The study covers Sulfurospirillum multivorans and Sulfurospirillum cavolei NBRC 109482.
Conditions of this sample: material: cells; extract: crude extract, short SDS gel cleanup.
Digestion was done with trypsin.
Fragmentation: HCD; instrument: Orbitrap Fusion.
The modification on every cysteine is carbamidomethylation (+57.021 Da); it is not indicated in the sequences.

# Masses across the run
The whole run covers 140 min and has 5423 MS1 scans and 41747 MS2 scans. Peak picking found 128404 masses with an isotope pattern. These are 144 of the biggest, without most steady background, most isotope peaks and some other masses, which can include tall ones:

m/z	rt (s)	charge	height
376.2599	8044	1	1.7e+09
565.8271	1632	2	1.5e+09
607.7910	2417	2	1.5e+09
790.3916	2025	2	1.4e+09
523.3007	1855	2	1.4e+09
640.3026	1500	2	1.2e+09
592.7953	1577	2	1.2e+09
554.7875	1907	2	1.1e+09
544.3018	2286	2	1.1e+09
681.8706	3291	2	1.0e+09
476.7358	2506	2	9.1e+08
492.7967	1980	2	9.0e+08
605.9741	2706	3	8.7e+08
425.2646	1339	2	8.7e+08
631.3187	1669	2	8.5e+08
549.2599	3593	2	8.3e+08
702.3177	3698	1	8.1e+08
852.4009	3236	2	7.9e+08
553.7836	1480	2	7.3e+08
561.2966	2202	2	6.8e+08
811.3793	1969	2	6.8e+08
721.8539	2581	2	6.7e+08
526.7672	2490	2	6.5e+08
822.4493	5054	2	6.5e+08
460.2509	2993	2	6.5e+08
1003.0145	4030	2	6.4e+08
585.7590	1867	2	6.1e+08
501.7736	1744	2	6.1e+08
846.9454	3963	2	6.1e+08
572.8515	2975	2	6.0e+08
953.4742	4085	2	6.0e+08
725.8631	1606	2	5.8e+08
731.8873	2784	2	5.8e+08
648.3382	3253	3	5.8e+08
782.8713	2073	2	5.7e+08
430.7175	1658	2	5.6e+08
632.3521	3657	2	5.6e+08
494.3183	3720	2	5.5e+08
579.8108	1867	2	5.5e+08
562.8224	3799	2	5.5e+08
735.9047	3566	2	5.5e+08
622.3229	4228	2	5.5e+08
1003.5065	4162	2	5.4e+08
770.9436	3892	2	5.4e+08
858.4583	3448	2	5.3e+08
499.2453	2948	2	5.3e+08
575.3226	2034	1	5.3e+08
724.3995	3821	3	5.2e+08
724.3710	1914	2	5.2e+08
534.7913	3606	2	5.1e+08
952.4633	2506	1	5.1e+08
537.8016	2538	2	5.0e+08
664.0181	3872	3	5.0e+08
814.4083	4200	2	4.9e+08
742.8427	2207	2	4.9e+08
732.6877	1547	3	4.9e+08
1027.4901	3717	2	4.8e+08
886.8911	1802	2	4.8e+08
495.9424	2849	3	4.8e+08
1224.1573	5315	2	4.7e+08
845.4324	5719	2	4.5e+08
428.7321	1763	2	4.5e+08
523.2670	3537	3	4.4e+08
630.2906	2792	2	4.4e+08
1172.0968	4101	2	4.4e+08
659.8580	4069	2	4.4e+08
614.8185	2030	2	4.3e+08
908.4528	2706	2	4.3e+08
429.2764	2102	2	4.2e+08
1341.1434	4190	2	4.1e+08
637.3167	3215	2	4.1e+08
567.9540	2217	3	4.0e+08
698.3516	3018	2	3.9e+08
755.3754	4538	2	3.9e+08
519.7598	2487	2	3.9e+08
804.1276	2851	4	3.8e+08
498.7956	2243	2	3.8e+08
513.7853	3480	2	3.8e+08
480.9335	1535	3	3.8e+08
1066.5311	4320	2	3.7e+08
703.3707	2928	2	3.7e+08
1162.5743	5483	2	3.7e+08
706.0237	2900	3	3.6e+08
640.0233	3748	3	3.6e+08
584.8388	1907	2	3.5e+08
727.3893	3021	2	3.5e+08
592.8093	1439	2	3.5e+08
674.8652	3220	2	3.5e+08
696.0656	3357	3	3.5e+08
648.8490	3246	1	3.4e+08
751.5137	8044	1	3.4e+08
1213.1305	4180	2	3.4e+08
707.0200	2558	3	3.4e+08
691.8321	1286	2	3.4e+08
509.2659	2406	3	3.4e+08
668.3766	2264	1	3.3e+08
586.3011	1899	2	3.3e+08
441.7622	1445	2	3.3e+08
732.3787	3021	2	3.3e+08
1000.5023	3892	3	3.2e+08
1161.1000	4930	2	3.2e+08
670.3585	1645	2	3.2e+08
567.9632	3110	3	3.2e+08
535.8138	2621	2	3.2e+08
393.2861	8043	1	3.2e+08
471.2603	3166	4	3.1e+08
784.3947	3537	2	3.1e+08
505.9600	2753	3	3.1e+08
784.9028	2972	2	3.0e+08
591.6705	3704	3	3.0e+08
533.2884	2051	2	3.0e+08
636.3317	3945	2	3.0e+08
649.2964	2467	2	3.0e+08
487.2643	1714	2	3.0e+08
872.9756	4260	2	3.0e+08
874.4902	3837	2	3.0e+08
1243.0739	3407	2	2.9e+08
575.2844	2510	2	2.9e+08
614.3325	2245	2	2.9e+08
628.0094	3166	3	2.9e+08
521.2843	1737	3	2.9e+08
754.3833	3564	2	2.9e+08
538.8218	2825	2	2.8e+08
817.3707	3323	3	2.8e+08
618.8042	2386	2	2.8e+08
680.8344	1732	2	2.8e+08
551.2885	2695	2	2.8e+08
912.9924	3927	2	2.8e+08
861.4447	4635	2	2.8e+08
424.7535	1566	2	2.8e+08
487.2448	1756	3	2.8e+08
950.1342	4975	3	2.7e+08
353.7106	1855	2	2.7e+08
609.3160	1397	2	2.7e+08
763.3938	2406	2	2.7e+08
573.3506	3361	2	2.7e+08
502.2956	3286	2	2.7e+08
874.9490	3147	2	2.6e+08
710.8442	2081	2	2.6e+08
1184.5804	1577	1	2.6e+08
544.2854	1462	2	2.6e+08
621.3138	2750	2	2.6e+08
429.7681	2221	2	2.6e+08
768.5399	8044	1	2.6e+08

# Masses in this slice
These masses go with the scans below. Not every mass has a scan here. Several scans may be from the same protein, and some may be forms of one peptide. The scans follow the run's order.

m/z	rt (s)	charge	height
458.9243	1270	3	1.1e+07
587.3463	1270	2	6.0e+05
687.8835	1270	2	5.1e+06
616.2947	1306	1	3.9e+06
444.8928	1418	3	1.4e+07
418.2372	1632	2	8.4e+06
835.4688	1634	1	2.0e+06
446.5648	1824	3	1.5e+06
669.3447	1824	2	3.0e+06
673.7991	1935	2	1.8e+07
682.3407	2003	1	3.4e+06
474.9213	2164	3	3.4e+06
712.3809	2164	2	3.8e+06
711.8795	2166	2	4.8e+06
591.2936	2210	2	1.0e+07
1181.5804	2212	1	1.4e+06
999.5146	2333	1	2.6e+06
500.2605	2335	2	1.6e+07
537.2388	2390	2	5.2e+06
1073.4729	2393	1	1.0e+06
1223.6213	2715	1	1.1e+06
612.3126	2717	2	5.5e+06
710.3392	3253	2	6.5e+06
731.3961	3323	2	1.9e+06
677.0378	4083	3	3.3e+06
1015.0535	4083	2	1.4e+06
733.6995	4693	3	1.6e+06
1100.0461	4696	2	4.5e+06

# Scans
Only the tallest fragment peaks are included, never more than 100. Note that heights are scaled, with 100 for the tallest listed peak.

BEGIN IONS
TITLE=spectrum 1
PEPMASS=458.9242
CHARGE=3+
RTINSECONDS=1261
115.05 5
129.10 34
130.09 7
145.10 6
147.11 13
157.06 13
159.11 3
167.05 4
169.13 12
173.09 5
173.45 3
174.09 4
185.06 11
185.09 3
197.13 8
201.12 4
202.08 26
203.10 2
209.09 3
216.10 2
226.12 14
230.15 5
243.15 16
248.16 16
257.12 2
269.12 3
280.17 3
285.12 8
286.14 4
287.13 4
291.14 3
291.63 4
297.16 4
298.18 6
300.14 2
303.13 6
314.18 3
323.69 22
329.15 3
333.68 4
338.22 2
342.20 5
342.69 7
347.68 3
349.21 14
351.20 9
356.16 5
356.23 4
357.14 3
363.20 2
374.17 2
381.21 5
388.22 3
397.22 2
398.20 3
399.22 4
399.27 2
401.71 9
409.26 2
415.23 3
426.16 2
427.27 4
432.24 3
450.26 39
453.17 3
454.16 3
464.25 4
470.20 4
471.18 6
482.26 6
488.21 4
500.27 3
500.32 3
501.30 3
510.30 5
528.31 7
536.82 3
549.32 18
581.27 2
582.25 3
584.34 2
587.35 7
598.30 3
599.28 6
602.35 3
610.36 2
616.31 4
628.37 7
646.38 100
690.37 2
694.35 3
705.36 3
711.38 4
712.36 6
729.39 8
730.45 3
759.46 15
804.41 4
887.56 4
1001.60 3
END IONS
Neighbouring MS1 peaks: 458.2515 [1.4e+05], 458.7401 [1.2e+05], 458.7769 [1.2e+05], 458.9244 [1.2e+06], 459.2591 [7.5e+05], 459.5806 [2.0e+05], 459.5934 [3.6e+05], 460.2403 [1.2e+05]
Leading candidate: SNTANKLPVTTTK (almost certain)
Protein: ATP-binding protein (SMUL_0422, A0AA86DX80)
Annotated peaks: 147.11 is y1 +K | 248.16 is y2 +T | 349.21 is y3 +T | 450.26 is y4 +T | 549.32 is y5 +V | 646.38 is y6 +P | 323.69 is y6 2+ | 759.46 is y7 +L | 887.56 is y8 +K | 1001.60 is y9 +N | 501.30 is y9 2+ | 536.82 is y10 2+ +A | 587.35 is y11 2+ +T | 202.08 is b2 +SN | 303.13 is b3 +T | 374.17 is b4 +A | 488.21 is b5 +N | 616.31 is b6 +K | 729.39 is b7 +L | 129.10 is y1-H2O | 130.09 is y1-NH3 | 230.15 is y2-H2O | 432.24 is y4-H2O | 628.37 is y6-H2O | 528.31 is y10-NH3 2+ | 185.06 is b2-NH3 | 285.12 is b3-H2O | 356.16 is b4-H2O | 357.14 is b4-NH3 | 470.20 is b5-H2O | 471.18 is b5-NH3 | 598.30 is b6-H2O | 599.28 is b6-NH3 | 300.14 is b6-NH3 2+ | 711.38 is b7-H2O | 712.36 is b7-NH3 | 174.09 is a2 | 145.10 is TA-CO internal | 169.13 is PV-CO internal | 173.09 is TA internal | 185.09 is TT-H2O internal | 197.13 is PV internal | 201.12 is VT internal | 203.10 is TT internal | 216.10 is NT internal | 243.15 is NK internal | 269.12 is NTA-H2O internal | 280.17 is PVT-H2O internal | 287.13 is NTA internal | 298.18 is PVT internal | 314.18 is ANK internal | 356.23 is NKL internal | 399.22 is PVTT internal | 415.23 is TANK internal | 427.27 is ANKL internal | 500.27 is PVTTT internal

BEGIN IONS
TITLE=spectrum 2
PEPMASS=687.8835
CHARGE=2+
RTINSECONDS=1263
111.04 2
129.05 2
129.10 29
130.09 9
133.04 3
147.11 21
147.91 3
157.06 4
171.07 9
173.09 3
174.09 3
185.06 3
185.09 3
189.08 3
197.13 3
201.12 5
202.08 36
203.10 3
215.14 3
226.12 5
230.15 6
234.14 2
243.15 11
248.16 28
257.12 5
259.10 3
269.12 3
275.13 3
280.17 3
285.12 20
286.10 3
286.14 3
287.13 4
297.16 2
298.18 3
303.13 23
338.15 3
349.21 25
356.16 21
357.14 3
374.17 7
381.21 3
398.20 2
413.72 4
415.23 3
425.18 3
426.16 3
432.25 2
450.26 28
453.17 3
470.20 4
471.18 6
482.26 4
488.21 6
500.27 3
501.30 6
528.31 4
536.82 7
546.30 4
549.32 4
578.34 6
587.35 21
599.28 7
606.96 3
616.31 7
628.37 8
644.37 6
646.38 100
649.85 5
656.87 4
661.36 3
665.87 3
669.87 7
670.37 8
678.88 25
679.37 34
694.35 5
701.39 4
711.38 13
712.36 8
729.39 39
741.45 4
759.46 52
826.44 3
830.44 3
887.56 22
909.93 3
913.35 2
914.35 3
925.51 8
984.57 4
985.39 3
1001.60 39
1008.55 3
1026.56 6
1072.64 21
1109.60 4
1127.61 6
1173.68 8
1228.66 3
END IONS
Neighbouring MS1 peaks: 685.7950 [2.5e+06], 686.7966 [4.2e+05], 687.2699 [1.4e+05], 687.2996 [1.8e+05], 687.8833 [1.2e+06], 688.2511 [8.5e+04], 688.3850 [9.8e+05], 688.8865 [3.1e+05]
Same neutral mass as scan 1, at another charge and at about the same time. Shared peaks include that scan's y5, y6, y7, y8, y9, y9 2+, y10 2+ and y11 2+.
Leading candidate: SNTANKLPVTTTK (almost certain)
Protein: ATP-binding protein (SMUL_0422, A0AA86DX80)
Annotated peaks: 147.11 is y1 +K | 248.16 is y2 +T | 349.21 is y3 +T | 450.26 is y4 +T | 549.32 is y5 +V | 646.38 is y6 +P | 759.46 is y7 +L | 887.56 is y8 +K | 1001.60 is y9 +N | 501.30 is y9 2+ | 1072.64 is y10 +A | 536.82 is y10 2+ | 1173.68 is y11 +T | 587.35 is y11 2+ | 644.37 is y12 2+ +N | 202.08 is b2 +SN | 303.13 is b3 +T | 374.17 is b4 +A | 488.21 is b5 +N | 616.31 is b6 +K | 729.39 is b7 +L | 826.44 is b8 +P | 413.72 is b8 2+ | 925.51 is b9 +V | 1026.56 is b10 +T | 1127.61 is b11 +T | 1228.66 is b12 +T | 129.10 is y1-H2O | 130.09 is y1-NH3 | 230.15 is y2-H2O | 432.25 is y4-H2O | 628.37 is y6-H2O | 741.45 is y7-H2O | 984.57 is y9-NH3 | 528.31 is y10-NH3 2+ | 578.34 is y11-H2O 2+ | 185.06 is b2-NH3 | 285.12 is b3-H2O | 286.10 is b3-NH3 | 356.16 is b4-H2O | 357.14 is b4-NH3 | 470.20 is b5-H2O | 471.18 is b5-NH3 | 599.28 is b6-NH3 | 711.38 is b7-H2O | 712.36 is b7-NH3 | 1008.55 is b10-H2O | 1109.60 is b11-H2O | 174.09 is a2 | 275.13 is a3 | 701.39 is a7 | 678.88 is parent-H2O 2+ | 679.37 is parent-NH3 2+ | 173.09 is TA internal | 185.09 is TT-H2O internal | 197.13 is PV internal | 201.12 is VT internal | 203.10 is TT internal | 243.15 is NK internal | 269.12 is NTA-H2O internal | 280.17 is PVT-H2O internal | 287.13 is NTA internal | 298.18 is PVT internal | 415.23 is TANK internal | 500.27 is PVTTT internal

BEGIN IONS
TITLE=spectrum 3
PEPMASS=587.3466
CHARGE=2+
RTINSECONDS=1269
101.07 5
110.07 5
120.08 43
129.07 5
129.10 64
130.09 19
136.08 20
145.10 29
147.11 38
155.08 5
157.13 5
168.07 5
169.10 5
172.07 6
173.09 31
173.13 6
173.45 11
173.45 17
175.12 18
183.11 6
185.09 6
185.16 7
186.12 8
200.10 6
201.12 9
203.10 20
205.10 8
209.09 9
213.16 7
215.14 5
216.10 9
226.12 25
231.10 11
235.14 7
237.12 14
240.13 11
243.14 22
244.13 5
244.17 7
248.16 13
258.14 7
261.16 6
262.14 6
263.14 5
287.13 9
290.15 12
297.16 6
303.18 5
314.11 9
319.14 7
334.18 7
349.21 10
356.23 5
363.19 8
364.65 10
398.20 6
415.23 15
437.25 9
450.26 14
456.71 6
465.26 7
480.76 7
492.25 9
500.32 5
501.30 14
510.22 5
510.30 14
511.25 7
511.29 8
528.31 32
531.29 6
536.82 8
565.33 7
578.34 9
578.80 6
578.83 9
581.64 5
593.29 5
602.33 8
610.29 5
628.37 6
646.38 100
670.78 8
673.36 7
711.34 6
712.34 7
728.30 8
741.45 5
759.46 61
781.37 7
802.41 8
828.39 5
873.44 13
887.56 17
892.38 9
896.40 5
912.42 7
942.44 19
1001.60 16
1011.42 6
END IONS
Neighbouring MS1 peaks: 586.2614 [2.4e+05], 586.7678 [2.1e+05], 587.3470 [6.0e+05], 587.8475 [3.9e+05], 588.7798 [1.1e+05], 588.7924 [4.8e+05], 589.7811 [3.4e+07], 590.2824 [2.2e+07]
Relative to scan 1, the neutral mass is about 201.07 Da lighter. The two peak together, so the shorter may have broken off the longer in the ion source. Recurring here: that scan's y3, y4, y6, y7, y8, y9, y9 2+ and y10 2+. Shifted by that mass: scan 1's b4 to 173.09 (b2 here), b5 to 287.13 (b3 here), b6 to 415.23 (b4 here), b7 to 528.31 (b5 here).
Leading candidate: TANKLPVTTTK (almost certain)
Protein: ATP-binding protein (SMUL_0422, A0AA86DX80)
Annotated peaks: 147.11 is y1 +K | 248.16 is y2 +T | 349.21 is y3 +T | 450.26 is y4 +T | 646.38 is y6 +PV | 759.46 is y7 +L | 887.56 is y8 +K | 1001.60 is y9 +N | 501.30 is y9 2+ | 536.82 is y10 2+ +A | 173.09 is b2 +TA | 287.13 is b3 +N | 415.23 is b4 +K | 528.31 is b5 +L | 129.10 is y1-H2O | 130.09 is y1-NH3 | 628.37 is y6-H2O | 741.45 is y7-H2O | 155.08 is b2-H2O | 398.20 is b4-NH3 | 510.30 is b5-H2O | 511.29 is b5-NH3 | 145.10 is a2 | 500.32 is a5 | 578.34 is parent-H2O 2+ | 578.83 is parent-NH3 2+ | 173.13 is VT-CO internal | 183.11 is VT-H2O internal | 185.09 is TT-H2O internal | 201.12 is VT internal | 203.10 is TT internal | 243.14 is NK internal | 356.23 is NKL internal

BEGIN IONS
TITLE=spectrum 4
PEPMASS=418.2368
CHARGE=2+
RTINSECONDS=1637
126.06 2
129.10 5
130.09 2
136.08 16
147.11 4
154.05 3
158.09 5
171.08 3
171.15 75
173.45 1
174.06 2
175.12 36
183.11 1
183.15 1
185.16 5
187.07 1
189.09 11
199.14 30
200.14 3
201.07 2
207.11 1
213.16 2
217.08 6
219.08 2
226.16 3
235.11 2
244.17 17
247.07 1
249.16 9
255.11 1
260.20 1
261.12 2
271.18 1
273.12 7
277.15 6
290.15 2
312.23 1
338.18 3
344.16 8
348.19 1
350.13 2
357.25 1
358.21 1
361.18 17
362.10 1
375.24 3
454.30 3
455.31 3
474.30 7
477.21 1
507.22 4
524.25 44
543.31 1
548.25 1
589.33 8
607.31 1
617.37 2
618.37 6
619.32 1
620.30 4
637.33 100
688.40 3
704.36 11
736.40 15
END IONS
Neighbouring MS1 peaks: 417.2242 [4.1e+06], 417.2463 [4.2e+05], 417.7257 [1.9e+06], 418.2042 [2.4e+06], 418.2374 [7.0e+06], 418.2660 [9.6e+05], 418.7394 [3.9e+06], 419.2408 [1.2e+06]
Leading candidate: VVLYADR (almost certain)
Protein: ATP-binding protein (SMUL_0422, A0AA86DX80)
Annotated peaks: 175.12 is y1 +R | 290.15 is y2 +D | 361.18 is y3 +A | 524.25 is y4 +Y | 637.33 is y5 +L | 736.40 is y6 +V | 199.14 is b2 +VV | 312.23 is b3 +L | 158.09 is y1-NH3 | 273.12 is y2-NH3 | 344.16 is y3-NH3 | 507.22 is y4-NH3 | 619.32 is y5-H2O | 620.30 is y5-NH3 | 171.15 is a2 | 185.16 is VL-CO internal | 187.07 is AD internal | 207.11 is YA-CO internal | 213.16 is VL internal | 235.11 is YA internal | 249.16 is LY-CO internal | 277.15 is LY internal | 348.19 is LYA internal | 350.13 is YAD internal | 136.08 is imm. Y
Further peaks fit a co-eluting peptide: MDDVSLR/2 at m/z 418.20, with 247.07 is b2 | 362.10 is b3 | 375.24 is y3 | 474.30 is y4 | 589.33 is y5 | 704.36 is y6

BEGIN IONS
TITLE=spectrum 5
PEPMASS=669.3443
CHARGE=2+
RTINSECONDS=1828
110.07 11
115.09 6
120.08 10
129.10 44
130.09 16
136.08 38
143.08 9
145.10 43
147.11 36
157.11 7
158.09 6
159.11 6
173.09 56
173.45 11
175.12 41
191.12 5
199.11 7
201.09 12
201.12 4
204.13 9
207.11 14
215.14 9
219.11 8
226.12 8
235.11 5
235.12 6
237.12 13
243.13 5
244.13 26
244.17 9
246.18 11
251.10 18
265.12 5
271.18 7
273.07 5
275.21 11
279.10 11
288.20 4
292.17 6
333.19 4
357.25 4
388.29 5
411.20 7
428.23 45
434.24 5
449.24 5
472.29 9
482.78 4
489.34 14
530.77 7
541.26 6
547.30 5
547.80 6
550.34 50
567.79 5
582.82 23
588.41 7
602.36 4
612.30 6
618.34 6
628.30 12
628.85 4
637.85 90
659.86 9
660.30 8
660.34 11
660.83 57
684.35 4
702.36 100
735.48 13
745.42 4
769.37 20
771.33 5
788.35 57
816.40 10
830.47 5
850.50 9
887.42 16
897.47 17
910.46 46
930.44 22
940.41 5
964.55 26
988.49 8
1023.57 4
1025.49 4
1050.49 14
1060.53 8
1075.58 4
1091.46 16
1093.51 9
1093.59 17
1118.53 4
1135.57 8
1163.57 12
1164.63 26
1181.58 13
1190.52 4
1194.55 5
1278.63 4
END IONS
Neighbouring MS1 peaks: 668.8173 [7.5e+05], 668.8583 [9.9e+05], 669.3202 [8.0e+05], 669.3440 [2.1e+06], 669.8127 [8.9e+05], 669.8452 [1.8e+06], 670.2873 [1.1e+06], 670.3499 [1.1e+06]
Leading candidate: RGVDASSDVYLR (almost certain)
Protein: ATP-binding protein (SMUL_0422, A0AA86DX80)
Annotated peaks: 175.12 is y1 +R | 288.20 is y2 +L | 550.34 is y4 +VY | 910.46 is y8 | 1025.49 is y9 +D | 1181.58 is y11 +GV | 428.23 is b4 | 788.35 is b8 | 887.42 is b9 +V | 1050.49 is b10 +Y | 1163.57 is b11 +L | 157.11 is y1-H2O | 158.09 is y1-NH3 | 271.18 is y2-NH3 | 434.24 is y3-NH3 | 411.20 is b4-NH3 | 771.33 is b8-NH3 | 1135.57 is a11 | 660.34 is parent-H2O 2+ | 660.83 is parent-NH3 2+ | 136.08 is imm. Y
Further peaks fit a co-eluting peptide: TAAENDFVTLKK/2 at m/z 668.86, with 147.11 is y1 | 173.09 is b2 | 244.13 is b3 | 275.21 is y2 | 388.29 is y3 | 489.34 is y4 | 588.41 is y5 | 735.48 is y6 | 850.50 is y7 | 964.55 is y8 | 1093.59 is y9 | 1164.63 is y10

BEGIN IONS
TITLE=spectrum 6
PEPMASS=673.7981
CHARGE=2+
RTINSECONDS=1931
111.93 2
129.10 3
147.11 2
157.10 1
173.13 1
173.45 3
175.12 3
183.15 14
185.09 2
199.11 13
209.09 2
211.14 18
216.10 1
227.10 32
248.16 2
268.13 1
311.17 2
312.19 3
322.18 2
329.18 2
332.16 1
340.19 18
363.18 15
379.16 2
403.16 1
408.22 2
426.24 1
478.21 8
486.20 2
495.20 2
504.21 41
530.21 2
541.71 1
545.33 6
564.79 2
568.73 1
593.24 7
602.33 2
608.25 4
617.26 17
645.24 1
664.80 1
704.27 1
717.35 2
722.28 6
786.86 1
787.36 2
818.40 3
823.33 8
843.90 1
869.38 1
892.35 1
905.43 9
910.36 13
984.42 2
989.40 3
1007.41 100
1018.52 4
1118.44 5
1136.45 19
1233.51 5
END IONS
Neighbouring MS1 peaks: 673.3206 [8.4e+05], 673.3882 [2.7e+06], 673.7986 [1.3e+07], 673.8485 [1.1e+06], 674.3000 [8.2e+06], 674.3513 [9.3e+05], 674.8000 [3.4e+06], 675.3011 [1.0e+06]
Leading candidate: LPEPSTEDDGMR (almost certain)
Protein: ATP-binding protein (SMUL_0422, A0AA86DX80)
Annotated peaks: 175.12 is y1 +R | 363.18 is y3 +GM | 478.21 is y4 +D | 593.24 is y5 +D | 722.28 is y6 +E | 823.33 is y7 +T | 910.36 is y8 +S | 1007.41 is y9 +P | 504.21 is y9 2+ | 1136.45 is y10 +E | 568.73 is y10 2+ | 1233.51 is y11 +P | 617.26 is y11 2+ | 211.14 is b2 +LP | 340.19 is b3 +E | 869.38 is b8 | 984.42 is b9 +D | 704.27 is y6-H2O | 403.16 is y7-H2O 2+ | 892.35 is y8-H2O | 989.40 is y9-H2O | 495.20 is y9-H2O 2+ | 1118.44 is y10-H2O | 608.25 is y11-H2O 2+ | 322.18 is b3-H2O | 183.15 is a2 | 312.19 is a3 | 664.80 is parent-H2O 2+ | 157.10 is PS-CO internal | 185.09 is PS internal | 199.11 is PE-CO internal | 209.09 is PE-H2O internal | 227.10 is PE internal | 530.21 is PSTED internal | 645.24 is PSTEDD internal
Further peaks fit a co-eluting peptide: LSQLSTDAEQVR/2 at m/z 673.85, with 329.18 is b3 | 602.33 is y5 | 717.35 is y6 | 818.40 is y7 | 905.43 is y8 | 1018.52 is y9

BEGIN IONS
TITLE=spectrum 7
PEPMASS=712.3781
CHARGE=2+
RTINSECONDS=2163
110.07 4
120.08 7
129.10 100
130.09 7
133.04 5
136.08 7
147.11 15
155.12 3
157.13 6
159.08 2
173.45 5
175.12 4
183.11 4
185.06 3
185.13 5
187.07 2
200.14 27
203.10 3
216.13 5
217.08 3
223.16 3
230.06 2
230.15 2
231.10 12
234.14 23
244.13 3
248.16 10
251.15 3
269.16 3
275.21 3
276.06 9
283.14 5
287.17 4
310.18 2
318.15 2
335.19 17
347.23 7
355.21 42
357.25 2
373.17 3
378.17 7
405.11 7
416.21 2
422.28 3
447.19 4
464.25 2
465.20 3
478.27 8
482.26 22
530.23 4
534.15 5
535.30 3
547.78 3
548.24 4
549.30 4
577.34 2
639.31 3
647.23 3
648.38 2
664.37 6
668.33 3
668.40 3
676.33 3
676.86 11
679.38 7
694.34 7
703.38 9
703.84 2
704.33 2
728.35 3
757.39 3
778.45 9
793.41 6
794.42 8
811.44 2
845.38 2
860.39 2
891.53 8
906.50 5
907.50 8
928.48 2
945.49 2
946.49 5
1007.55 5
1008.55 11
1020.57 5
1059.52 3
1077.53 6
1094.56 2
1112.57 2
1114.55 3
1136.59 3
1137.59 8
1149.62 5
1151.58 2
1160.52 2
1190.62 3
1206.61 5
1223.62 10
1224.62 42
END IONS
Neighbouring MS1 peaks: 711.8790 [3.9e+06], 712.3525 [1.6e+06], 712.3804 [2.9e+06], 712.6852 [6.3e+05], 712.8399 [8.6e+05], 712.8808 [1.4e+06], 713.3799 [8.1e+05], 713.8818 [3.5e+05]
Leading candidate: AKSETLESVMISK via the M+1 peak (almost certain)
Protein: ATP-binding protein (SMUL_0422, A0AA86DX80)
Annotated peaks: 147.11 is y1 +K | 234.14 is y2 +S | 347.23 is y3 +I | 478.27 is y4 +M | 577.34 is y5 +V | 664.37 is y6 +S | 793.41 is y7 +E | 906.50 is y8 +L | 1007.55 is y9 +T | 1136.59 is y10 +E | 1223.62 is y11 +S | 200.14 is b2 +AK | 287.17 is b3 +S | 416.21 is b4 +E | 945.49 is b9 | 129.10 is y1-H2O | 130.09 is y1-NH3 | 216.13 is y2-H2O | 183.11 is b2-NH3 | 269.16 is b3-H2O | 447.19 is ESVM internal | 794.42 is y7 iso1 | 907.50 is y8 iso1 | 946.49 is b9 iso1 | 1008.55 is y9 iso1 | 1137.59 is y10 iso1 | 1224.62 is y11 iso1

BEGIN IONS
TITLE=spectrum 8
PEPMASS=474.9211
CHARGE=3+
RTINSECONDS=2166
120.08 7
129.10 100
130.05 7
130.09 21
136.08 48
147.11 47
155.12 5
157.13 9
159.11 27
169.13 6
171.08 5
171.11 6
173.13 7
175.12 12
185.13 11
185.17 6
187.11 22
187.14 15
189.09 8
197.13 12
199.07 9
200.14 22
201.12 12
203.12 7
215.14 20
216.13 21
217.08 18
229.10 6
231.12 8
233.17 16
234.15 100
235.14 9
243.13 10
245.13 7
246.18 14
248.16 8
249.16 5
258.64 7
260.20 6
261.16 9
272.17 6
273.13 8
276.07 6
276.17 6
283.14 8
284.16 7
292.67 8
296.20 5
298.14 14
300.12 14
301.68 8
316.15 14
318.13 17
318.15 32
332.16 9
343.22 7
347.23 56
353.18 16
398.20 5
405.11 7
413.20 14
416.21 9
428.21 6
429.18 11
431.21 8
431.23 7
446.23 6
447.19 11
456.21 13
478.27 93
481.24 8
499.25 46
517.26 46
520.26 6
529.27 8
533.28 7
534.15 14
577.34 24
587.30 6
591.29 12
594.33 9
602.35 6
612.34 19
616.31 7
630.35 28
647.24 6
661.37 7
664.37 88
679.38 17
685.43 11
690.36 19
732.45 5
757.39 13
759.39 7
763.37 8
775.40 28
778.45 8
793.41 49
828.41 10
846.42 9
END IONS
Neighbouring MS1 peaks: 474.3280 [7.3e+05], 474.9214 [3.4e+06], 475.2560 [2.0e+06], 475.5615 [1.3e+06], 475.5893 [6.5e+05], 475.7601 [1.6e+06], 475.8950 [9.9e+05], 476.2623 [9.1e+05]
Leading candidate: AKSETLESVMISK (almost certain)
Protein: ATP-binding protein (SMUL_0422, A0AA86DX80)
Annotated peaks: 147.11 is y1 +K | 234.15 is y2 +S | 347.23 is y3 +I | 478.27 is y4 +M | 577.34 is y5 +V | 664.37 is y6 +S | 793.41 is y7 +E | 200.14 is b2 +AK | 416.21 is b4 +SE | 517.26 is b5 +T | 630.35 is b6 +L | 759.39 is b7 +E | 846.42 is b8 +S | 129.10 is y1-H2O | 130.09 is y1-NH3 | 216.13 is y2-H2O | 775.40 is y7-H2O | 398.20 is b4-H2O | 499.25 is b5-H2O | 612.34 is b6-H2O | 828.41 is b8-H2O | 602.35 is a6 | 159.11 is SV-CO internal | 173.13 is IS-CO internal | 187.11 is SV internal | 187.14 is TL-CO internal | 189.09 is SE-CO internal | 197.13 is TL-H2O internal | 199.07 is SE-H2O internal | 201.12 is IS internal | 203.12 is VM-CO internal | 215.14 is TL internal | 217.08 is SE internal | 231.12 is VM internal | 243.13 is LE internal | 245.13 is MI internal | 298.14 is ESV-H2O internal | 300.12 is SET-H2O internal | 316.15 is ESV internal | 318.13 is SET internal | 318.15 is SVM internal | 332.16 is MIS internal | 431.21 is SETL internal | 431.23 is SVMI internal | 446.23 is KSET internal | 447.19 is ESVM internal

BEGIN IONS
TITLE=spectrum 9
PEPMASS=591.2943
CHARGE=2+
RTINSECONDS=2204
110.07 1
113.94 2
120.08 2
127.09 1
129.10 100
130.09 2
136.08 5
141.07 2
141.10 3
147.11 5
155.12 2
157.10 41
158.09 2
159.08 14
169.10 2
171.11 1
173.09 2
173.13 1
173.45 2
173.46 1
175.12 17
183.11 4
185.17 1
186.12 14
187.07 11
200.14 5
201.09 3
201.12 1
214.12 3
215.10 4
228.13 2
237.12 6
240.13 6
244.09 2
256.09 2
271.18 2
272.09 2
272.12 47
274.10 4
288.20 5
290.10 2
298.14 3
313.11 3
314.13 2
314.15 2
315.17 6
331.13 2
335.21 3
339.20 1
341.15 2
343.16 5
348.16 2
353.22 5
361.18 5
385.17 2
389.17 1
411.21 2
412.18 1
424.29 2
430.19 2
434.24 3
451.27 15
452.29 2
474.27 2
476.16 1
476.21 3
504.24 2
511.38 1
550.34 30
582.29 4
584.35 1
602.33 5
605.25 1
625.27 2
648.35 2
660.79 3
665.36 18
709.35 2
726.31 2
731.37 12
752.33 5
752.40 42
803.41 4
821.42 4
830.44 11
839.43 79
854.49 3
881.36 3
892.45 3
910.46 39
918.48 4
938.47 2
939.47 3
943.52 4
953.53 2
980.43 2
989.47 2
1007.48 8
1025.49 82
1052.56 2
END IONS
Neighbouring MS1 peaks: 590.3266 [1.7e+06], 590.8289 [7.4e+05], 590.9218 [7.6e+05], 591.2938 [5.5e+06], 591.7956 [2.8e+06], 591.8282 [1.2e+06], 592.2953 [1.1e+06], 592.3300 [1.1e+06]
Relative to scan 5, this peptide measures about 156.10 Da lighter. Recurring here: that scan's y1, y2, y4, y8 and y9. Shifted by that mass: that scan's b4 to 272.12 (b3 here).
Leading candidate: GVDASSDVYLR (almost certain)
Protein: ATP-binding protein (SMUL_0422, A0AA86DX80)
Annotated peaks: 175.12 is y1 +R | 288.20 is y2 +L | 451.27 is y3 +Y | 550.34 is y4 +V | 665.36 is y5 +D | 752.40 is y6 +S | 839.43 is y7 +S | 910.46 is y8 +A | 1025.49 is y9 +D | 157.10 is b2 +GV | 272.12 is b3 +D | 343.16 is b4 +A | 430.19 is b5 +S | 158.09 is y1-NH3 | 271.18 is y2-NH3 | 434.24 is y3-NH3 | 821.42 is y7-H2O | 411.21 is y7-H2O 2+ | 892.45 is y8-H2O | 504.24 is y9-H2O 2+ | 412.18 is b5-H2O | 129.10 is a2 | 315.17 is a4 | 582.29 is parent-H2O 2+ | 141.07 is AS-H2O internal | 159.08 is AS internal | 187.07 is DA internal | 215.10 is VD internal | 256.09 is DAS-H2O internal | 272.09 is SSD-H2O internal | 274.10 is DAS internal | 290.10 is SSD internal | 389.17 is SSDV internal | 136.08 is imm. Y

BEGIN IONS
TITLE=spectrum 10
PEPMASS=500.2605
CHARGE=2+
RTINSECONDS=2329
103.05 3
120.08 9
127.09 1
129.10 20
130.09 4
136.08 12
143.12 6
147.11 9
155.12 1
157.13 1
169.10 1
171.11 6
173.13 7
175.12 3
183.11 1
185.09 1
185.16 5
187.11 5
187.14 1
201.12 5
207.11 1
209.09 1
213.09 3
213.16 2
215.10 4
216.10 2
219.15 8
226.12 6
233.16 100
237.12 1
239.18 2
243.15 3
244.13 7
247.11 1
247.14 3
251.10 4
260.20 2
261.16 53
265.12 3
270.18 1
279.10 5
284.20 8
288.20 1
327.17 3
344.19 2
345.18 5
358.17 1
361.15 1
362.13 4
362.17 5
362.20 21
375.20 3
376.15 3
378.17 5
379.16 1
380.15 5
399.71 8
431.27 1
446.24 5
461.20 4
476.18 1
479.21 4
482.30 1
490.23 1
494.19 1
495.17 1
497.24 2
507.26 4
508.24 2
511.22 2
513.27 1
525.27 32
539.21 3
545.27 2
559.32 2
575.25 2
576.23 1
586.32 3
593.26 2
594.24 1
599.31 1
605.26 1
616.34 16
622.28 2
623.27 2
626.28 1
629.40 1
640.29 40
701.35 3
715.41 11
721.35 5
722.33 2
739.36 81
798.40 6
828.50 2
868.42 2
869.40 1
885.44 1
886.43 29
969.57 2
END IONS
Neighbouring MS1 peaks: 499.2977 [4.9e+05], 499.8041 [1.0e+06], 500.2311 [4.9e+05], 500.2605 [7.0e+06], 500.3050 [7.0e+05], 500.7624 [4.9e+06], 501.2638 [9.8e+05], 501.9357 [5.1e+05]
Leading candidate: LFVDYTNK (almost certain)
Protein: ATP-binding protein (SMUL_0422, A0AA86DX80)
Annotated peaks: 147.11 is y1 +K | 362.20 is y3 +TN | 525.27 is y4 +Y | 640.29 is y5 +D | 886.43 is y7 +FV | 261.16 is b2 +LF | 739.36 is b6 | 129.10 is y1-H2O | 130.09 is y1-NH3 | 243.15 is y2-H2O | 244.13 is y2-NH3 | 344.19 is y3-H2O | 345.18 is y3-NH3 | 507.26 is y4-H2O | 508.24 is y4-NH3 | 622.28 is y5-H2O | 623.27 is y5-NH3 | 722.33 is y6-NH3 | 868.42 is y7-H2O | 869.40 is y7-NH3 | 721.35 is b6-H2O | 233.16 is a2 | 187.11 is VD-CO internal | 215.10 is VD internal | 216.10 is TN internal | 219.15 is FV-CO internal | 237.12 is YT-CO internal | 247.11 is YT-H2O internal | 247.14 is FV internal | 251.10 is DY-CO internal | 265.12 is YT internal | 279.10 is DY internal | 361.15 is YTN-H2O internal | 362.13 is DYT-H2O internal | 362.17 is FVD internal | 378.17 is VDY internal | 379.16 is YTN internal | 380.15 is DYT internal | 479.21 is VDYT internal | 494.19 is DYTN internal | 120.08 is imm. F | 136.08 is imm. Y
Further peaks fit a co-eluting peptide: GLIVGIANNK/2 at m/z 499.80, with 171.11 is b2 | 284.20 is b3 | 375.20 is y3 | 446.24 is y4 | 559.32 is y5 | 616.34 is y6 | 715.41 is y7 | 828.50 is y8

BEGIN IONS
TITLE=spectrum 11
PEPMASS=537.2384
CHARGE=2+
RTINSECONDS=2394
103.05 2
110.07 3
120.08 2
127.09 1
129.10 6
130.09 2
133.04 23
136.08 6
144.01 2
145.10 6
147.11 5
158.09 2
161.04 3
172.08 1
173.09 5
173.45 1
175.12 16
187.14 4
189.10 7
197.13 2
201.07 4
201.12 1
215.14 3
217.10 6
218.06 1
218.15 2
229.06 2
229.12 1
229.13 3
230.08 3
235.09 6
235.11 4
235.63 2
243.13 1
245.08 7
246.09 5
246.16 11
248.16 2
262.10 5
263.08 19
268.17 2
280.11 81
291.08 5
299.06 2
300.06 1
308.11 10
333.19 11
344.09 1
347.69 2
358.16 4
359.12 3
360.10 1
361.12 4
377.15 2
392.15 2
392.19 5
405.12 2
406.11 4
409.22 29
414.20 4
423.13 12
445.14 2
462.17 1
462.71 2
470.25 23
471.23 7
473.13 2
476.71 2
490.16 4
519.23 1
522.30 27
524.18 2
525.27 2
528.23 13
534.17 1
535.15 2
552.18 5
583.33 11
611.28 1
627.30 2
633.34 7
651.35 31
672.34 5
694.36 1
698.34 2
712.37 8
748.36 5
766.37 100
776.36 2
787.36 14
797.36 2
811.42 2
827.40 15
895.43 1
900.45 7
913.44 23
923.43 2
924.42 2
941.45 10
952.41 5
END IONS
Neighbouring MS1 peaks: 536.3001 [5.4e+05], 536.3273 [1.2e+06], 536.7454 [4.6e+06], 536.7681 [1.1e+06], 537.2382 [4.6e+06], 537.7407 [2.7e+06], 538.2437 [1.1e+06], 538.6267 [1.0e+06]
Leading candidate: CFDEIYAR (almost certain)
Protein: ATP-binding protein (SMUL_0422, A0AA86DX80)
Annotated peaks: 175.12 is y1 +R | 246.16 is y2 +A | 409.22 is y3 +Y | 522.30 is y4 +I | 651.35 is y5 +E | 766.37 is y6 +D | 913.44 is y7 +F | 308.11 is b2 +CF | 423.13 is b3 +D | 552.18 is b4 +E | 158.09 is y1-NH3 | 229.13 is y2-NH3 | 392.19 is y3-NH3 | 633.34 is y5-H2O | 748.36 is y6-H2O | 895.43 is y7-H2O | 405.12 is b3-H2O | 534.17 is b4-H2O | 133.04 is a1 | 280.11 is a2 | 524.18 is a4 | 528.23 is parent-H2O 2+ | 215.14 is EI-CO internal | 235.11 is YA internal | 243.13 is EI internal | 245.08 is DE internal | 358.16 is DEI internal | 392.15 is FDE internal | 120.08 is imm. F | 136.08 is imm. Y
Further peaks fit a co-eluting peptide: ATIDFNYTK/2 at m/z 536.77, with 147.11 is y1 | 173.09 is b2 | 248.16 is y2 | 525.27 is y4 | 672.34 is y5 | 787.36 is y6 | 900.45 is y7

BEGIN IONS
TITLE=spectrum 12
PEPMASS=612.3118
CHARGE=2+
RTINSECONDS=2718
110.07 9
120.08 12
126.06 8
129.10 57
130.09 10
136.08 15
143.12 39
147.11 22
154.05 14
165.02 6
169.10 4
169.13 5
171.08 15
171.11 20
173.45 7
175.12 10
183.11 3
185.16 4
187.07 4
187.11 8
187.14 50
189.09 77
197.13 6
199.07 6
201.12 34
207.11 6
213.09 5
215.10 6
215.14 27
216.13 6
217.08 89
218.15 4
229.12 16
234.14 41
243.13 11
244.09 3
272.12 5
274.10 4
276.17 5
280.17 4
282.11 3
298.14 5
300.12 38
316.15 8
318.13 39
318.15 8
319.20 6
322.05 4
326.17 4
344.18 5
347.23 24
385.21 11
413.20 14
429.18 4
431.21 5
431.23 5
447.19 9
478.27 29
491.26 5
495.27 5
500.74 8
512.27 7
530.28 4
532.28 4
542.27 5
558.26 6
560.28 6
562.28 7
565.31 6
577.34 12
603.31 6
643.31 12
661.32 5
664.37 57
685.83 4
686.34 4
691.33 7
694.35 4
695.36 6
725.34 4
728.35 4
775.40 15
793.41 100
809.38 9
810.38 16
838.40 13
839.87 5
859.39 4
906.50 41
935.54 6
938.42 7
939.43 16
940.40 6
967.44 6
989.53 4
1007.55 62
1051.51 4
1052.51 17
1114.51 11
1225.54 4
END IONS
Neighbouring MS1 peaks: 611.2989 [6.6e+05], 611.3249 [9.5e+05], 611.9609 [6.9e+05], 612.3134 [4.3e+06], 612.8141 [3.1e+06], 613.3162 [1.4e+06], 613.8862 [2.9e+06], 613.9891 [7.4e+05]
Against scan 8, the neutral mass is about 199.13 Da lighter. The peaks in common include that scan's y1, y2, y3, y4, y5, y6 and y7. Shifted by that mass: scan 8's b4 to 217.08 (b2 here), b5 to 318.13 (b3 here), b6 to 431.21 (b4 here).
Leading candidate: SETLESVMISK (almost certain)
Protein: ATP-binding protein (SMUL_0422, A0AA86DX80)
Annotated peaks: 147.11 is y1 +K | 234.14 is y2 +S | 347.23 is y3 +I | 478.27 is y4 +M | 577.34 is y5 +V | 664.37 is y6 +S | 793.41 is y7 +E | 906.50 is y8 +L | 1007.55 is y9 +T | 217.08 is b2 +SE | 318.13 is b3 +T | 431.21 is b4 +L | 129.10 is y1-H2O | 130.09 is y1-NH3 | 216.13 is y2-H2O | 280.17 is y5-H2O 2+ | 775.40 is y7-H2O | 989.53 is y9-H2O | 495.27 is y9-H2O 2+ | 199.07 is b2-H2O | 300.12 is b3-H2O | 413.20 is b4-H2O | 728.35 is b7-H2O | 859.39 is b8-H2O | 189.09 is a2 | 603.31 is parent-H2O 2+ | 169.10 is SV-H2O internal | 183.11 is IS-H2O internal | 187.11 is SV internal | 187.14 is TL-CO internal | 197.13 is TL-H2O internal | 201.12 is IS internal | 215.14 is TL internal | 243.13 is LE internal | 298.14 is ESV-H2O internal | 316.15 is ESV internal | 318.15 is SVM internal | 326.17 is ETL-H2O internal | 344.18 is ETL internal | 431.23 is SVMI internal | 447.19 is ESVM internal

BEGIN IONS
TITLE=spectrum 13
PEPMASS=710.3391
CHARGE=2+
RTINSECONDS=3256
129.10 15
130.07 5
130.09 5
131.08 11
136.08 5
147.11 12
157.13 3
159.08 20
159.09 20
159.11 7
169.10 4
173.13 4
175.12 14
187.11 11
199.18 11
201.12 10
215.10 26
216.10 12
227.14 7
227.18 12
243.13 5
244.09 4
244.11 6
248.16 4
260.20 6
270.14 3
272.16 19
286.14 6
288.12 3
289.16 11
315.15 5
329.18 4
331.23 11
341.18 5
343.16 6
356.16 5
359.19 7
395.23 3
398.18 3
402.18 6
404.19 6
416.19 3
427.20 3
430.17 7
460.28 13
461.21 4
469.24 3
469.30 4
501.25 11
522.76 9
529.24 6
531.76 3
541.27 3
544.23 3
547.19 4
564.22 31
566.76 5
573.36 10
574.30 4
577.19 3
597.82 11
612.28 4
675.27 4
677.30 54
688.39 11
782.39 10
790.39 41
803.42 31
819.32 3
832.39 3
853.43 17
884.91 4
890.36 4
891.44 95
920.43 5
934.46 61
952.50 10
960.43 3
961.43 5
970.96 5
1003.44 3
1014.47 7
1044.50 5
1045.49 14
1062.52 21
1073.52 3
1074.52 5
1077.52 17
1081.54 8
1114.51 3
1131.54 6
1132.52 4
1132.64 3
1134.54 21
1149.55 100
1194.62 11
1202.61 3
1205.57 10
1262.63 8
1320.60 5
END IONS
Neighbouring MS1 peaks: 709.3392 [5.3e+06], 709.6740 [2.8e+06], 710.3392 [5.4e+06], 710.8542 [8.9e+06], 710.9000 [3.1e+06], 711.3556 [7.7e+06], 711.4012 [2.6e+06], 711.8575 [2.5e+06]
Leading candidate: VDAGWTIICNDR (almost certain)
Protein: ATP-binding protein (SMUL_0422, A0AA86DX80)
Annotated peaks: 175.12 is y1 +R | 404.19 is y3 +ND | 564.22 is y4 +C | 677.30 is y5 +I | 790.39 is y6 +I | 891.44 is y7 +T | 1077.52 is y8 +W | 1134.54 is y9 +G | 1205.57 is y10 +A | 1320.60 is y11 +D | 215.10 is b2 +VD | 286.14 is b3 +A | 343.16 is b4 +G | 529.24 is b5 +W | 547.19 is y4-NH3 | 612.28 is b6-H2O | 187.11 is a2 | 501.25 is a5 | 244.09 is DAG internal | 315.15 is AGW internal | 416.19 is AGWT internal | 430.17 is DAGW internal | 159.09 is imm. W
Further peaks fit a co-eluting peptide: SAISQMDDIEALK/2 at m/z 710.85, with 147.11 is y1 | 159.08 is b2 | 260.20 is y2 | 272.16 is b3 | 331.23 is y3 | 359.19 is b4 | 460.28 is y4 | 573.36 is y5 | 688.39 is y6 | 803.42 is y7 | 934.46 is y8 | 961.43 is b9 | 1062.52 is y9 | 1149.55 is y10 | 1262.63 is y11

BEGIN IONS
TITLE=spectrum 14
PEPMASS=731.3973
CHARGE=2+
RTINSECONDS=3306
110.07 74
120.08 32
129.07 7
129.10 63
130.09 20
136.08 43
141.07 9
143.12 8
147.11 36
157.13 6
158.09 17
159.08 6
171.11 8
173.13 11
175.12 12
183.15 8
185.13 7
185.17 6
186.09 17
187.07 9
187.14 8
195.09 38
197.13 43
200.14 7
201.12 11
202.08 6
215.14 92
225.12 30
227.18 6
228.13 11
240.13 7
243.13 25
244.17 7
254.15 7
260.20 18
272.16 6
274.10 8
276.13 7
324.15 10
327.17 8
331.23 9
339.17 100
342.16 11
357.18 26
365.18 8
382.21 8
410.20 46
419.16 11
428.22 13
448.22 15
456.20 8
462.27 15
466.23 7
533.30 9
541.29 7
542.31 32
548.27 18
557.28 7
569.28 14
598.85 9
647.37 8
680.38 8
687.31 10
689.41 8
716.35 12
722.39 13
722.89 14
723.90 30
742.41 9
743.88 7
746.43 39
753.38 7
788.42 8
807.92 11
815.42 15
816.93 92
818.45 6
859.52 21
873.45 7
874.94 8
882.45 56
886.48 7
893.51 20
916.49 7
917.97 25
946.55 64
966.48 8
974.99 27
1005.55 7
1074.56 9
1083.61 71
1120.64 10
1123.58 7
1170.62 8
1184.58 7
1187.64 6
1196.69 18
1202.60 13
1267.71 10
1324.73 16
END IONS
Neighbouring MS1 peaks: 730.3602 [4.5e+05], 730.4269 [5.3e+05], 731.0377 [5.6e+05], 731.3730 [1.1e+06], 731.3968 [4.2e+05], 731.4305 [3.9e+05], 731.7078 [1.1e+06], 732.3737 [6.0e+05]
Leading candidate: HGFNIFVNTTAIK (almost certain)
Protein: ATP-binding protein (SMUL_0422, A0AA86DX80)
Annotated peaks: 147.11 is y1 +K | 260.20 is y2 +I | 331.23 is y3 +A | 647.37 is y6 +NTT | 893.51 is y8 +FV | 1120.64 is y10 +NI | 1267.71 is y11 +F | 1324.73 is y12 +G | 195.09 is b2 +HG | 342.16 is b3 +F | 456.20 is b4 +N | 569.28 is b5 +I | 716.35 is b6 +F | 815.42 is b7 +V | 1202.60 is b11 | 129.10 is y1-H2O | 130.09 is y1-NH3 | 324.15 is b3-H2O | 557.28 is b10-H2O 2+ | 1184.58 is b11-H2O | 541.29 is a5 | 722.39 is parent-H2O 2+ | 722.89 is parent-NH3 2+ | 110.07 is imm. H | 120.08 is imm. F
Further peaks fit a co-eluting peptide: ELNAMGESYIHSLGARPAFK/3 at m/z 731.04, with 243.13 is b2 | 357.18 is b3 | 428.22 is b4 | 462.27 is y4 | 689.41 is y6 | 746.43 is y7 | 859.52 is y8 | 946.55 is y9 | 1083.61 is y10 | 1196.69 is y11

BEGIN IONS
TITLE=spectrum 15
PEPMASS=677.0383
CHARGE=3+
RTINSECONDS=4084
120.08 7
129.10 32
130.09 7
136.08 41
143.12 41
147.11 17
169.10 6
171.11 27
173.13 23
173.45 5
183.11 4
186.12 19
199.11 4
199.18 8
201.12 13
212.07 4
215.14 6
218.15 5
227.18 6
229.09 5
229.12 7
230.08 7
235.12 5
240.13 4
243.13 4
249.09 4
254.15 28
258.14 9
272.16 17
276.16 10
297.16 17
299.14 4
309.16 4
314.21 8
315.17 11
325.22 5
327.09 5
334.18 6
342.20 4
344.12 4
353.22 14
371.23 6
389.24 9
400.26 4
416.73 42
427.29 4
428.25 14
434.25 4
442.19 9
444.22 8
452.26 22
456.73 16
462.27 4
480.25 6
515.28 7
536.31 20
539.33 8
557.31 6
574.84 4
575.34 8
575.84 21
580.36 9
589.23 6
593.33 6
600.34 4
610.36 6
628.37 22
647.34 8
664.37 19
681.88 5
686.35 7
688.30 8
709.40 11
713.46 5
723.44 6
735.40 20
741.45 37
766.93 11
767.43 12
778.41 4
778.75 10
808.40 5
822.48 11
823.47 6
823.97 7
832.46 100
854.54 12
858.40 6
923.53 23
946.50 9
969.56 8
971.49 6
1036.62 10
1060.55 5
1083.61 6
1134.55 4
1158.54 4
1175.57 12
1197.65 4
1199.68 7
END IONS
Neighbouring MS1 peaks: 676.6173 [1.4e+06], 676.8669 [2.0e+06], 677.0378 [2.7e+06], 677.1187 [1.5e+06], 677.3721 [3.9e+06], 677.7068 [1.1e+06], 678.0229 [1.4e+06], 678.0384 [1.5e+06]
Leading candidate: GKEISLLIDNNPAQFLEK (almost certain)
Protein: ATP-binding protein (SMUL_0422, A0AA86DX80)
Annotated peaks: 147.11 is y1 +K | 276.16 is y2 +E | 389.24 is y3 +L | 536.31 is y4 +F | 664.37 is y5 +Q | 735.40 is y6 +A | 832.46 is y7 +P | 416.73 is y7 2+ | 946.50 is y8 +N | 1060.55 is y9 +N | 1175.57 is y10 +D | 186.12 is b2 +GK | 315.17 is b3 +E | 428.25 is b4 +I | 515.28 is b5 +S | 258.14 is b5 2+ | 628.37 is b6 +L | 741.45 is b7 +L | 371.23 is b7 2+ | 854.54 is b8 +I | 969.56 is b9 +D | 1083.61 is b10 +N | 1197.65 is b11 +N | 129.10 is y1-H2O | 130.09 is y1-NH3 | 647.34 is y5-NH3 | 1158.54 is y10-NH3 | 169.10 is b2-NH3 | 297.16 is b3-H2O | 610.36 is b6-H2O | 723.44 is b7-H2O | 400.26 is a4 | 713.46 is a7 | 173.13 is IS-CO internal | 183.11 is IS-H2O internal | 199.18 is LL-CO internal | 201.12 is IS internal | 215.14 is EI-CO internal | 227.18 is LL internal | 229.09 is NN internal | 229.12 is ID internal | 230.08 is DN internal | 243.13 is EI internal | 314.21 is ISL internal | 342.20 is LID internal | 344.12 is DNN internal | 427.29 is ISLL internal | 444.22 is PAQF internal | 557.31 is PAQFL internal | 686.35 is PAQFLE internal | 120.08 is imm. F

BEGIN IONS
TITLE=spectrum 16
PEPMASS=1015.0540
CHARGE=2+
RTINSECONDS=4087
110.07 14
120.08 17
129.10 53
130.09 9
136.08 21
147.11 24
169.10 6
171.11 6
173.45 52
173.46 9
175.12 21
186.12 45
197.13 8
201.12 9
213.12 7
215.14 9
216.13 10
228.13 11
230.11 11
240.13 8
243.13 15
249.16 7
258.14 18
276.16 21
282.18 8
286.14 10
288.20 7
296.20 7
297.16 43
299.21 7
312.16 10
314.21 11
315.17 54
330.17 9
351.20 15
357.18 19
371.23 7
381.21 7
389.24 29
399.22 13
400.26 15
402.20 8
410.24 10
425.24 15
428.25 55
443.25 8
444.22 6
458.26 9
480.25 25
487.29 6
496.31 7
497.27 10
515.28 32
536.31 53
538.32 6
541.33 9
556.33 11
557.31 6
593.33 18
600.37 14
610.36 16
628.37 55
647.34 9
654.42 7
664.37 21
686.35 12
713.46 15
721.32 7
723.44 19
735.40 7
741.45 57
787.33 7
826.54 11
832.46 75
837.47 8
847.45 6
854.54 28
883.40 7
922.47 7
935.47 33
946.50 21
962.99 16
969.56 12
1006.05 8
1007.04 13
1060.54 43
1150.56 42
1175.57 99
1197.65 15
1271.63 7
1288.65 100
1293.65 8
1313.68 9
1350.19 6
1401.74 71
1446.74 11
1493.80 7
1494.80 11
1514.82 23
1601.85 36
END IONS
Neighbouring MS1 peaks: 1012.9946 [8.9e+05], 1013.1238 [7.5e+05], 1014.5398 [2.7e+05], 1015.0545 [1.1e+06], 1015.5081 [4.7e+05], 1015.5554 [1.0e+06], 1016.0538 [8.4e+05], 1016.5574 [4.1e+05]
The same neutral mass as scan 15, in a different charge state and at about the same time. The peaks in common include that scan's y3, y4, y5, y6, y7, y8, y9 and y10.
Leading candidate: GKEISLLIDNNPAQFLEK (almost certain)
Protein: ATP-binding protein (SMUL_0422, A0AA86DX80)
Annotated peaks: 147.11 is y1 +K | 276.16 is y2 +E | 389.24 is y3 +L | 536.31 is y4 +F | 664.37 is y5 +Q | 735.40 is y6 +A | 832.46 is y7 +P | 946.50 is y8 +N | 1060.54 is y9 +N | 1175.57 is y10 +D | 1288.65 is y11 +I | 1401.74 is y12 +L | 1514.82 is y13 +L | 1601.85 is y14 +S | 186.12 is b2 +GK | 315.17 is b3 +E | 428.25 is b4 +I | 515.28 is b5 +S | 628.37 is b6 +L | 741.45 is b7 +L | 854.54 is b8 +I | 969.56 is b9 +D | 1197.65 is b11 +NN | 1493.80 is b14 +PAQ | 129.10 is y1-H2O | 130.09 is y1-NH3 | 258.14 is y2-H2O | 371.23 is y3-H2O | 647.34 is y5-NH3 | 1271.63 is y11-NH3 | 169.10 is b2-NH3 | 297.16 is b3-H2O | 410.24 is b4-H2O | 497.27 is b5-H2O | 610.36 is b6-H2O | 723.44 is b7-H2O | 400.26 is a4 | 487.29 is a5 | 600.37 is a6 | 713.46 is a7 | 826.54 is a8 | 1006.05 is parent-H2O 2+ | 201.12 is IS internal | 215.14 is EI-CO internal | 243.13 is EI internal | 296.20 is ISL-H2O internal | 312.16 is EIS-H2O internal | 314.21 is ISL internal | 330.17 is EIS internal | 443.25 is EISL internal | 444.22 is PAQF internal | 458.26 is KEIS internal | 557.31 is PAQFL internal | 686.35 is PAQFLE internal | 120.08 is imm. F | 1494.80 is b14 iso1

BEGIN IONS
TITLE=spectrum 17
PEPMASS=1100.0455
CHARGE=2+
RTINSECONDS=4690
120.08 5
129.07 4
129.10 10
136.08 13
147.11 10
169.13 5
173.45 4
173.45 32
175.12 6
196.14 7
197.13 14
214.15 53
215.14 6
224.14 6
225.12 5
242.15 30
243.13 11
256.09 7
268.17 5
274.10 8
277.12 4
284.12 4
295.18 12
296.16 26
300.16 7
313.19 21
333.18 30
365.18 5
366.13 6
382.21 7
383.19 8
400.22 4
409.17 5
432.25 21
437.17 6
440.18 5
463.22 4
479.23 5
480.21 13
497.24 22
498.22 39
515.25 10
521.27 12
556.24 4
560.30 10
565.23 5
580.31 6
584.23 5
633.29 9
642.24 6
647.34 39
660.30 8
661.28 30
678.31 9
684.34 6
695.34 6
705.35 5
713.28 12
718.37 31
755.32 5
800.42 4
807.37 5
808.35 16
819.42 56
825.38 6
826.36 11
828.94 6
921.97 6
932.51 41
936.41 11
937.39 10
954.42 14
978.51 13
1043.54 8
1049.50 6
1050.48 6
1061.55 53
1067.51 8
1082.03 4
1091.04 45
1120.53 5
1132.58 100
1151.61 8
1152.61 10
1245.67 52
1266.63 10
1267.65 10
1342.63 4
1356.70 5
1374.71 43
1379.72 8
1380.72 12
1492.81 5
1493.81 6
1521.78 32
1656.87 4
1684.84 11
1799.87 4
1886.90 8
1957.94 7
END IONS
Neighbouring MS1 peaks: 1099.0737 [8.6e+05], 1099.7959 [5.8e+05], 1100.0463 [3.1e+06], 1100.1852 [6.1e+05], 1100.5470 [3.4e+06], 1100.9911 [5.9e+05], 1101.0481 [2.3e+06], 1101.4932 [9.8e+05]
Leading candidate: QIASDYFEIAELTASQVGEK (almost certain)
Protein: ATP-binding protein (SMUL_0422, A0AA86DX80)
Annotated peaks: 147.11 is y1 +K | 333.18 is y3 +GE | 432.25 is y4 +V | 560.30 is y5 +Q | 647.34 is y6 +S | 718.37 is y7 +A | 819.42 is y8 +T | 932.51 is y9 +L | 1061.55 is y10 +E | 1132.58 is y11 +A | 1245.67 is y12 +I | 1374.71 is y13 +E | 1521.78 is y14 +F | 1684.84 is y15 +Y | 1799.87 is y16 +D | 1886.90 is y17 +S | 1957.94 is y18 +A | 242.15 is b2 +QI | 313.19 is b3 +A | 400.22 is b4 +S | 515.25 is b5 +D | 678.31 is b6 +Y | 825.38 is b7 +F | 954.42 is b8 +E | 1067.51 is b9 +I | 129.10 is y1-H2O | 1043.54 is y10-H2O | 1356.70 is y13-H2O | 224.14 is b2-H2O | 225.12 is b2-NH3 | 295.18 is b3-H2O | 296.16 is b3-NH3 | 382.21 is b4-H2O | 383.19 is b4-NH3 | 497.24 is b5-H2O | 498.22 is b5-NH3 | 660.30 is b6-H2O | 661.28 is b6-NH3 | 807.37 is b7-H2O | 808.35 is b7-NH3 | 936.41 is b8-H2O | 937.39 is b8-NH3 | 1049.50 is b9-H2O | 1050.48 is b9-NH3 | 1120.53 is b10-H2O | 214.15 is a2 | 1091.04 is parent-H2O 2+ | 197.13 is LT-H2O internal | 215.14 is LT internal | 256.09 is ASD-H2O internal | 274.10 is ASD internal | 277.12 is FE internal | 366.13 is SDY internal | 437.17 is ASDY internal | 440.18 is YFE internal | 120.08 is imm. F | 136.08 is imm. Y
Further peaks fit a co-eluting peptide: LELGEYLLDTNIKDLYER/2 at m/z 1099.07, with 175.12 is y1 | 243.13 is b2 | 580.31 is y4 | 695.34 is y5 | 705.35 is b6 | 1151.61 is y9 | 1266.63 is y10 | 1379.72 is y11 | 1492.81 is y12

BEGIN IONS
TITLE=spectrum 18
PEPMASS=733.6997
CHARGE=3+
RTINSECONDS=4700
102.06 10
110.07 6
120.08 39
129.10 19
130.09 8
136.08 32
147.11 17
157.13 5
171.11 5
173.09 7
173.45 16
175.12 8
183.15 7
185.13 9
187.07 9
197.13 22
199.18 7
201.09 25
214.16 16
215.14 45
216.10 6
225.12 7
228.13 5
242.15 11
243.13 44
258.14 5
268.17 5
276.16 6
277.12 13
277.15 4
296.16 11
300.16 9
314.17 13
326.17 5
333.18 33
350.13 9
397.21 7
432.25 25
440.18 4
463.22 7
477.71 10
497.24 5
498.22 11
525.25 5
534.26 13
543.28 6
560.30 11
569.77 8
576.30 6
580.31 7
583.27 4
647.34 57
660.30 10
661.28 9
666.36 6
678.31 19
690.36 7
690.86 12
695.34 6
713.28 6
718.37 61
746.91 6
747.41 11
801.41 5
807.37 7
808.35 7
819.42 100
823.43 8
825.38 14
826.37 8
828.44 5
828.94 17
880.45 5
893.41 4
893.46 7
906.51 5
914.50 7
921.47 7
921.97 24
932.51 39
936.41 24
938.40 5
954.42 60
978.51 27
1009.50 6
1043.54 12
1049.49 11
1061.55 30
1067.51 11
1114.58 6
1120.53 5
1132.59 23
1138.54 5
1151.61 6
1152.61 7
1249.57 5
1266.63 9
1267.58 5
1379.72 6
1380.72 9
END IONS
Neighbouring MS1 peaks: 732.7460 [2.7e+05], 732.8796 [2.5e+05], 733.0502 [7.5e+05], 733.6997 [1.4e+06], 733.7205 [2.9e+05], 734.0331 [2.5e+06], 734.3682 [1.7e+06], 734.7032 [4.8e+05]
Same neutral mass as scan 17, in a different charge state and at about the same time. The peaks in common include that scan's y4, y5, y6, y7, y8, y9, y10 and y11.
Leading candidate: QIASDYFEIAELTASQVGEK (almost certain)
Protein: ATP-binding protein (SMUL_0422, A0AA86DX80)
Annotated peaks: 147.11 is y1 +K | 276.16 is y2 +E | 333.18 is y3 +G | 432.25 is y4 +V | 560.30 is y5 +Q | 647.34 is y6 +S | 718.37 is y7 +A | 819.42 is y8 +T | 932.51 is y9 +L | 1061.55 is y10 +E | 1132.59 is y11 +A | 242.15 is b2 +QI | 678.31 is b6 | 825.38 is b7 +F | 954.42 is b8 +E | 1067.51 is b9 +I | 1138.54 is b10 +A | 1267.58 is b11 +E | 129.10 is y1-H2O | 130.09 is y1-NH3 | 258.14 is y2-H2O | 543.28 is y5-NH3 | 801.41 is y8-H2O | 914.50 is y9-H2O | 1043.54 is y10-H2O | 1114.58 is y11-H2O | 225.12 is b2-NH3 | 296.16 is b3-NH3 | 497.24 is b5-H2O | 498.22 is b5-NH3 | 660.30 is b6-H2O | 661.28 is b6-NH3 | 807.37 is b7-H2O | 808.35 is b7-NH3 | 936.41 is b8-H2O | 1049.49 is b9-H2O | 1120.53 is b10-H2O | 1249.57 is b11-H2O | 214.16 is a2 | 157.13 is IA-CO internal | 173.09 is TA internal | 185.13 is IA internal | 187.07 is GE internal | 197.13 is LT-H2O internal | 201.09 is AE internal | 215.14 is LT internal | 216.10 is SQ internal | 228.13 is QV internal | 277.12 is FE internal | 314.17 is EIA internal | 440.18 is YFE internal | 102.06 is imm. E | 120.08 is imm. F | 136.08 is imm. Y
Further peaks fit a co-eluting peptide: LELGEYLLDTNIKDLYER/3 at m/z 733.05, with 175.12 is y1 | 243.13 is b2 | 580.31 is y4 | 695.34 is y5 | 823.43 is y6 | 1151.61 is y9 | 1266.63 is y10 | 1379.72 is y11

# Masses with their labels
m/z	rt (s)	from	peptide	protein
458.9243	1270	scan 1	SNTANKLPVTTTK	ATP-binding protein (A0AA86DX80)
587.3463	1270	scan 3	TANKLPVTTTK	ATP-binding protein (A0AA86DX80)
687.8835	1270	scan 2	SNTANKLPVTTTK	ATP-binding protein (A0AA86DX80)
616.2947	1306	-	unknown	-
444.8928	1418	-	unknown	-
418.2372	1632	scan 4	VVLYADR	ATP-binding protein (A0AA86DX80)
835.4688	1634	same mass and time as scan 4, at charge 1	VVLYADR	ATP-binding protein (A0AA86DX80)
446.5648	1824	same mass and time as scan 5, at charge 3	RGVDASSDVYLR	ATP-binding protein (A0AA86DX80)
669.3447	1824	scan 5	RGVDASSDVYLR	ATP-binding protein (A0AA86DX80)
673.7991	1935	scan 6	LPEPSTEDDGMR	ATP-binding protein (A0AA86DX80)
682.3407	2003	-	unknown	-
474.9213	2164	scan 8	AKSETLESVMISK	ATP-binding protein (A0AA86DX80)
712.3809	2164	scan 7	AKSETLESVMISK via the M+1 peak	ATP-binding protein (A0AA86DX80)
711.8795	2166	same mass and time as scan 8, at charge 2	AKSETLESVMISK	ATP-binding protein (A0AA86DX80)
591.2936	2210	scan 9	GVDASSDVYLR	ATP-binding protein (A0AA86DX80)
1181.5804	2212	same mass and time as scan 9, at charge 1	GVDASSDVYLR	ATP-binding protein (A0AA86DX80)
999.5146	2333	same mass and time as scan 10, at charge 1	LFVDYTNK	ATP-binding protein (A0AA86DX80)
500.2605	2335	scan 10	LFVDYTNK	ATP-binding protein (A0AA86DX80)
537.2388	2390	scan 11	CFDEIYAR	ATP-binding protein (A0AA86DX80)
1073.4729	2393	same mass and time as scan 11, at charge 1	CFDEIYAR	ATP-binding protein (A0AA86DX80)
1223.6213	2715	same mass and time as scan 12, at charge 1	SETLESVMISK	ATP-binding protein (A0AA86DX80)
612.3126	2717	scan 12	SETLESVMISK	ATP-binding protein (A0AA86DX80)
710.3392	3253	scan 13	VDAGWTIICNDR	ATP-binding protein (A0AA86DX80)
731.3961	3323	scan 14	HGFNIFVNTTAIK	ATP-binding protein (A0AA86DX80)
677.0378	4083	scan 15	GKEISLLIDNNPAQFLEK	ATP-binding protein (A0AA86DX80)
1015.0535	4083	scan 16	GKEISLLIDNNPAQFLEK	ATP-binding protein (A0AA86DX80)
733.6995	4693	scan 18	QIASDYFEIAELTASQVGEK	ATP-binding protein (A0AA86DX80)
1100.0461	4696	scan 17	QIASDYFEIAELTASQVGEK	ATP-binding protein (A0AA86DX80)

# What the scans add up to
- Scans 1, 2, 3, 4, 5, 6, 7, 8, 9, 10, 11, 12, 13, 14, 15, 16, 17 and 18: 14 peptides of ATP-binding protein (SMUL_0422, A0AA86DX80). These scans cover residues 201-231, 276-294, 322-346, 357-364, 380-392, 414-425 and 438-465 of its 468 residues.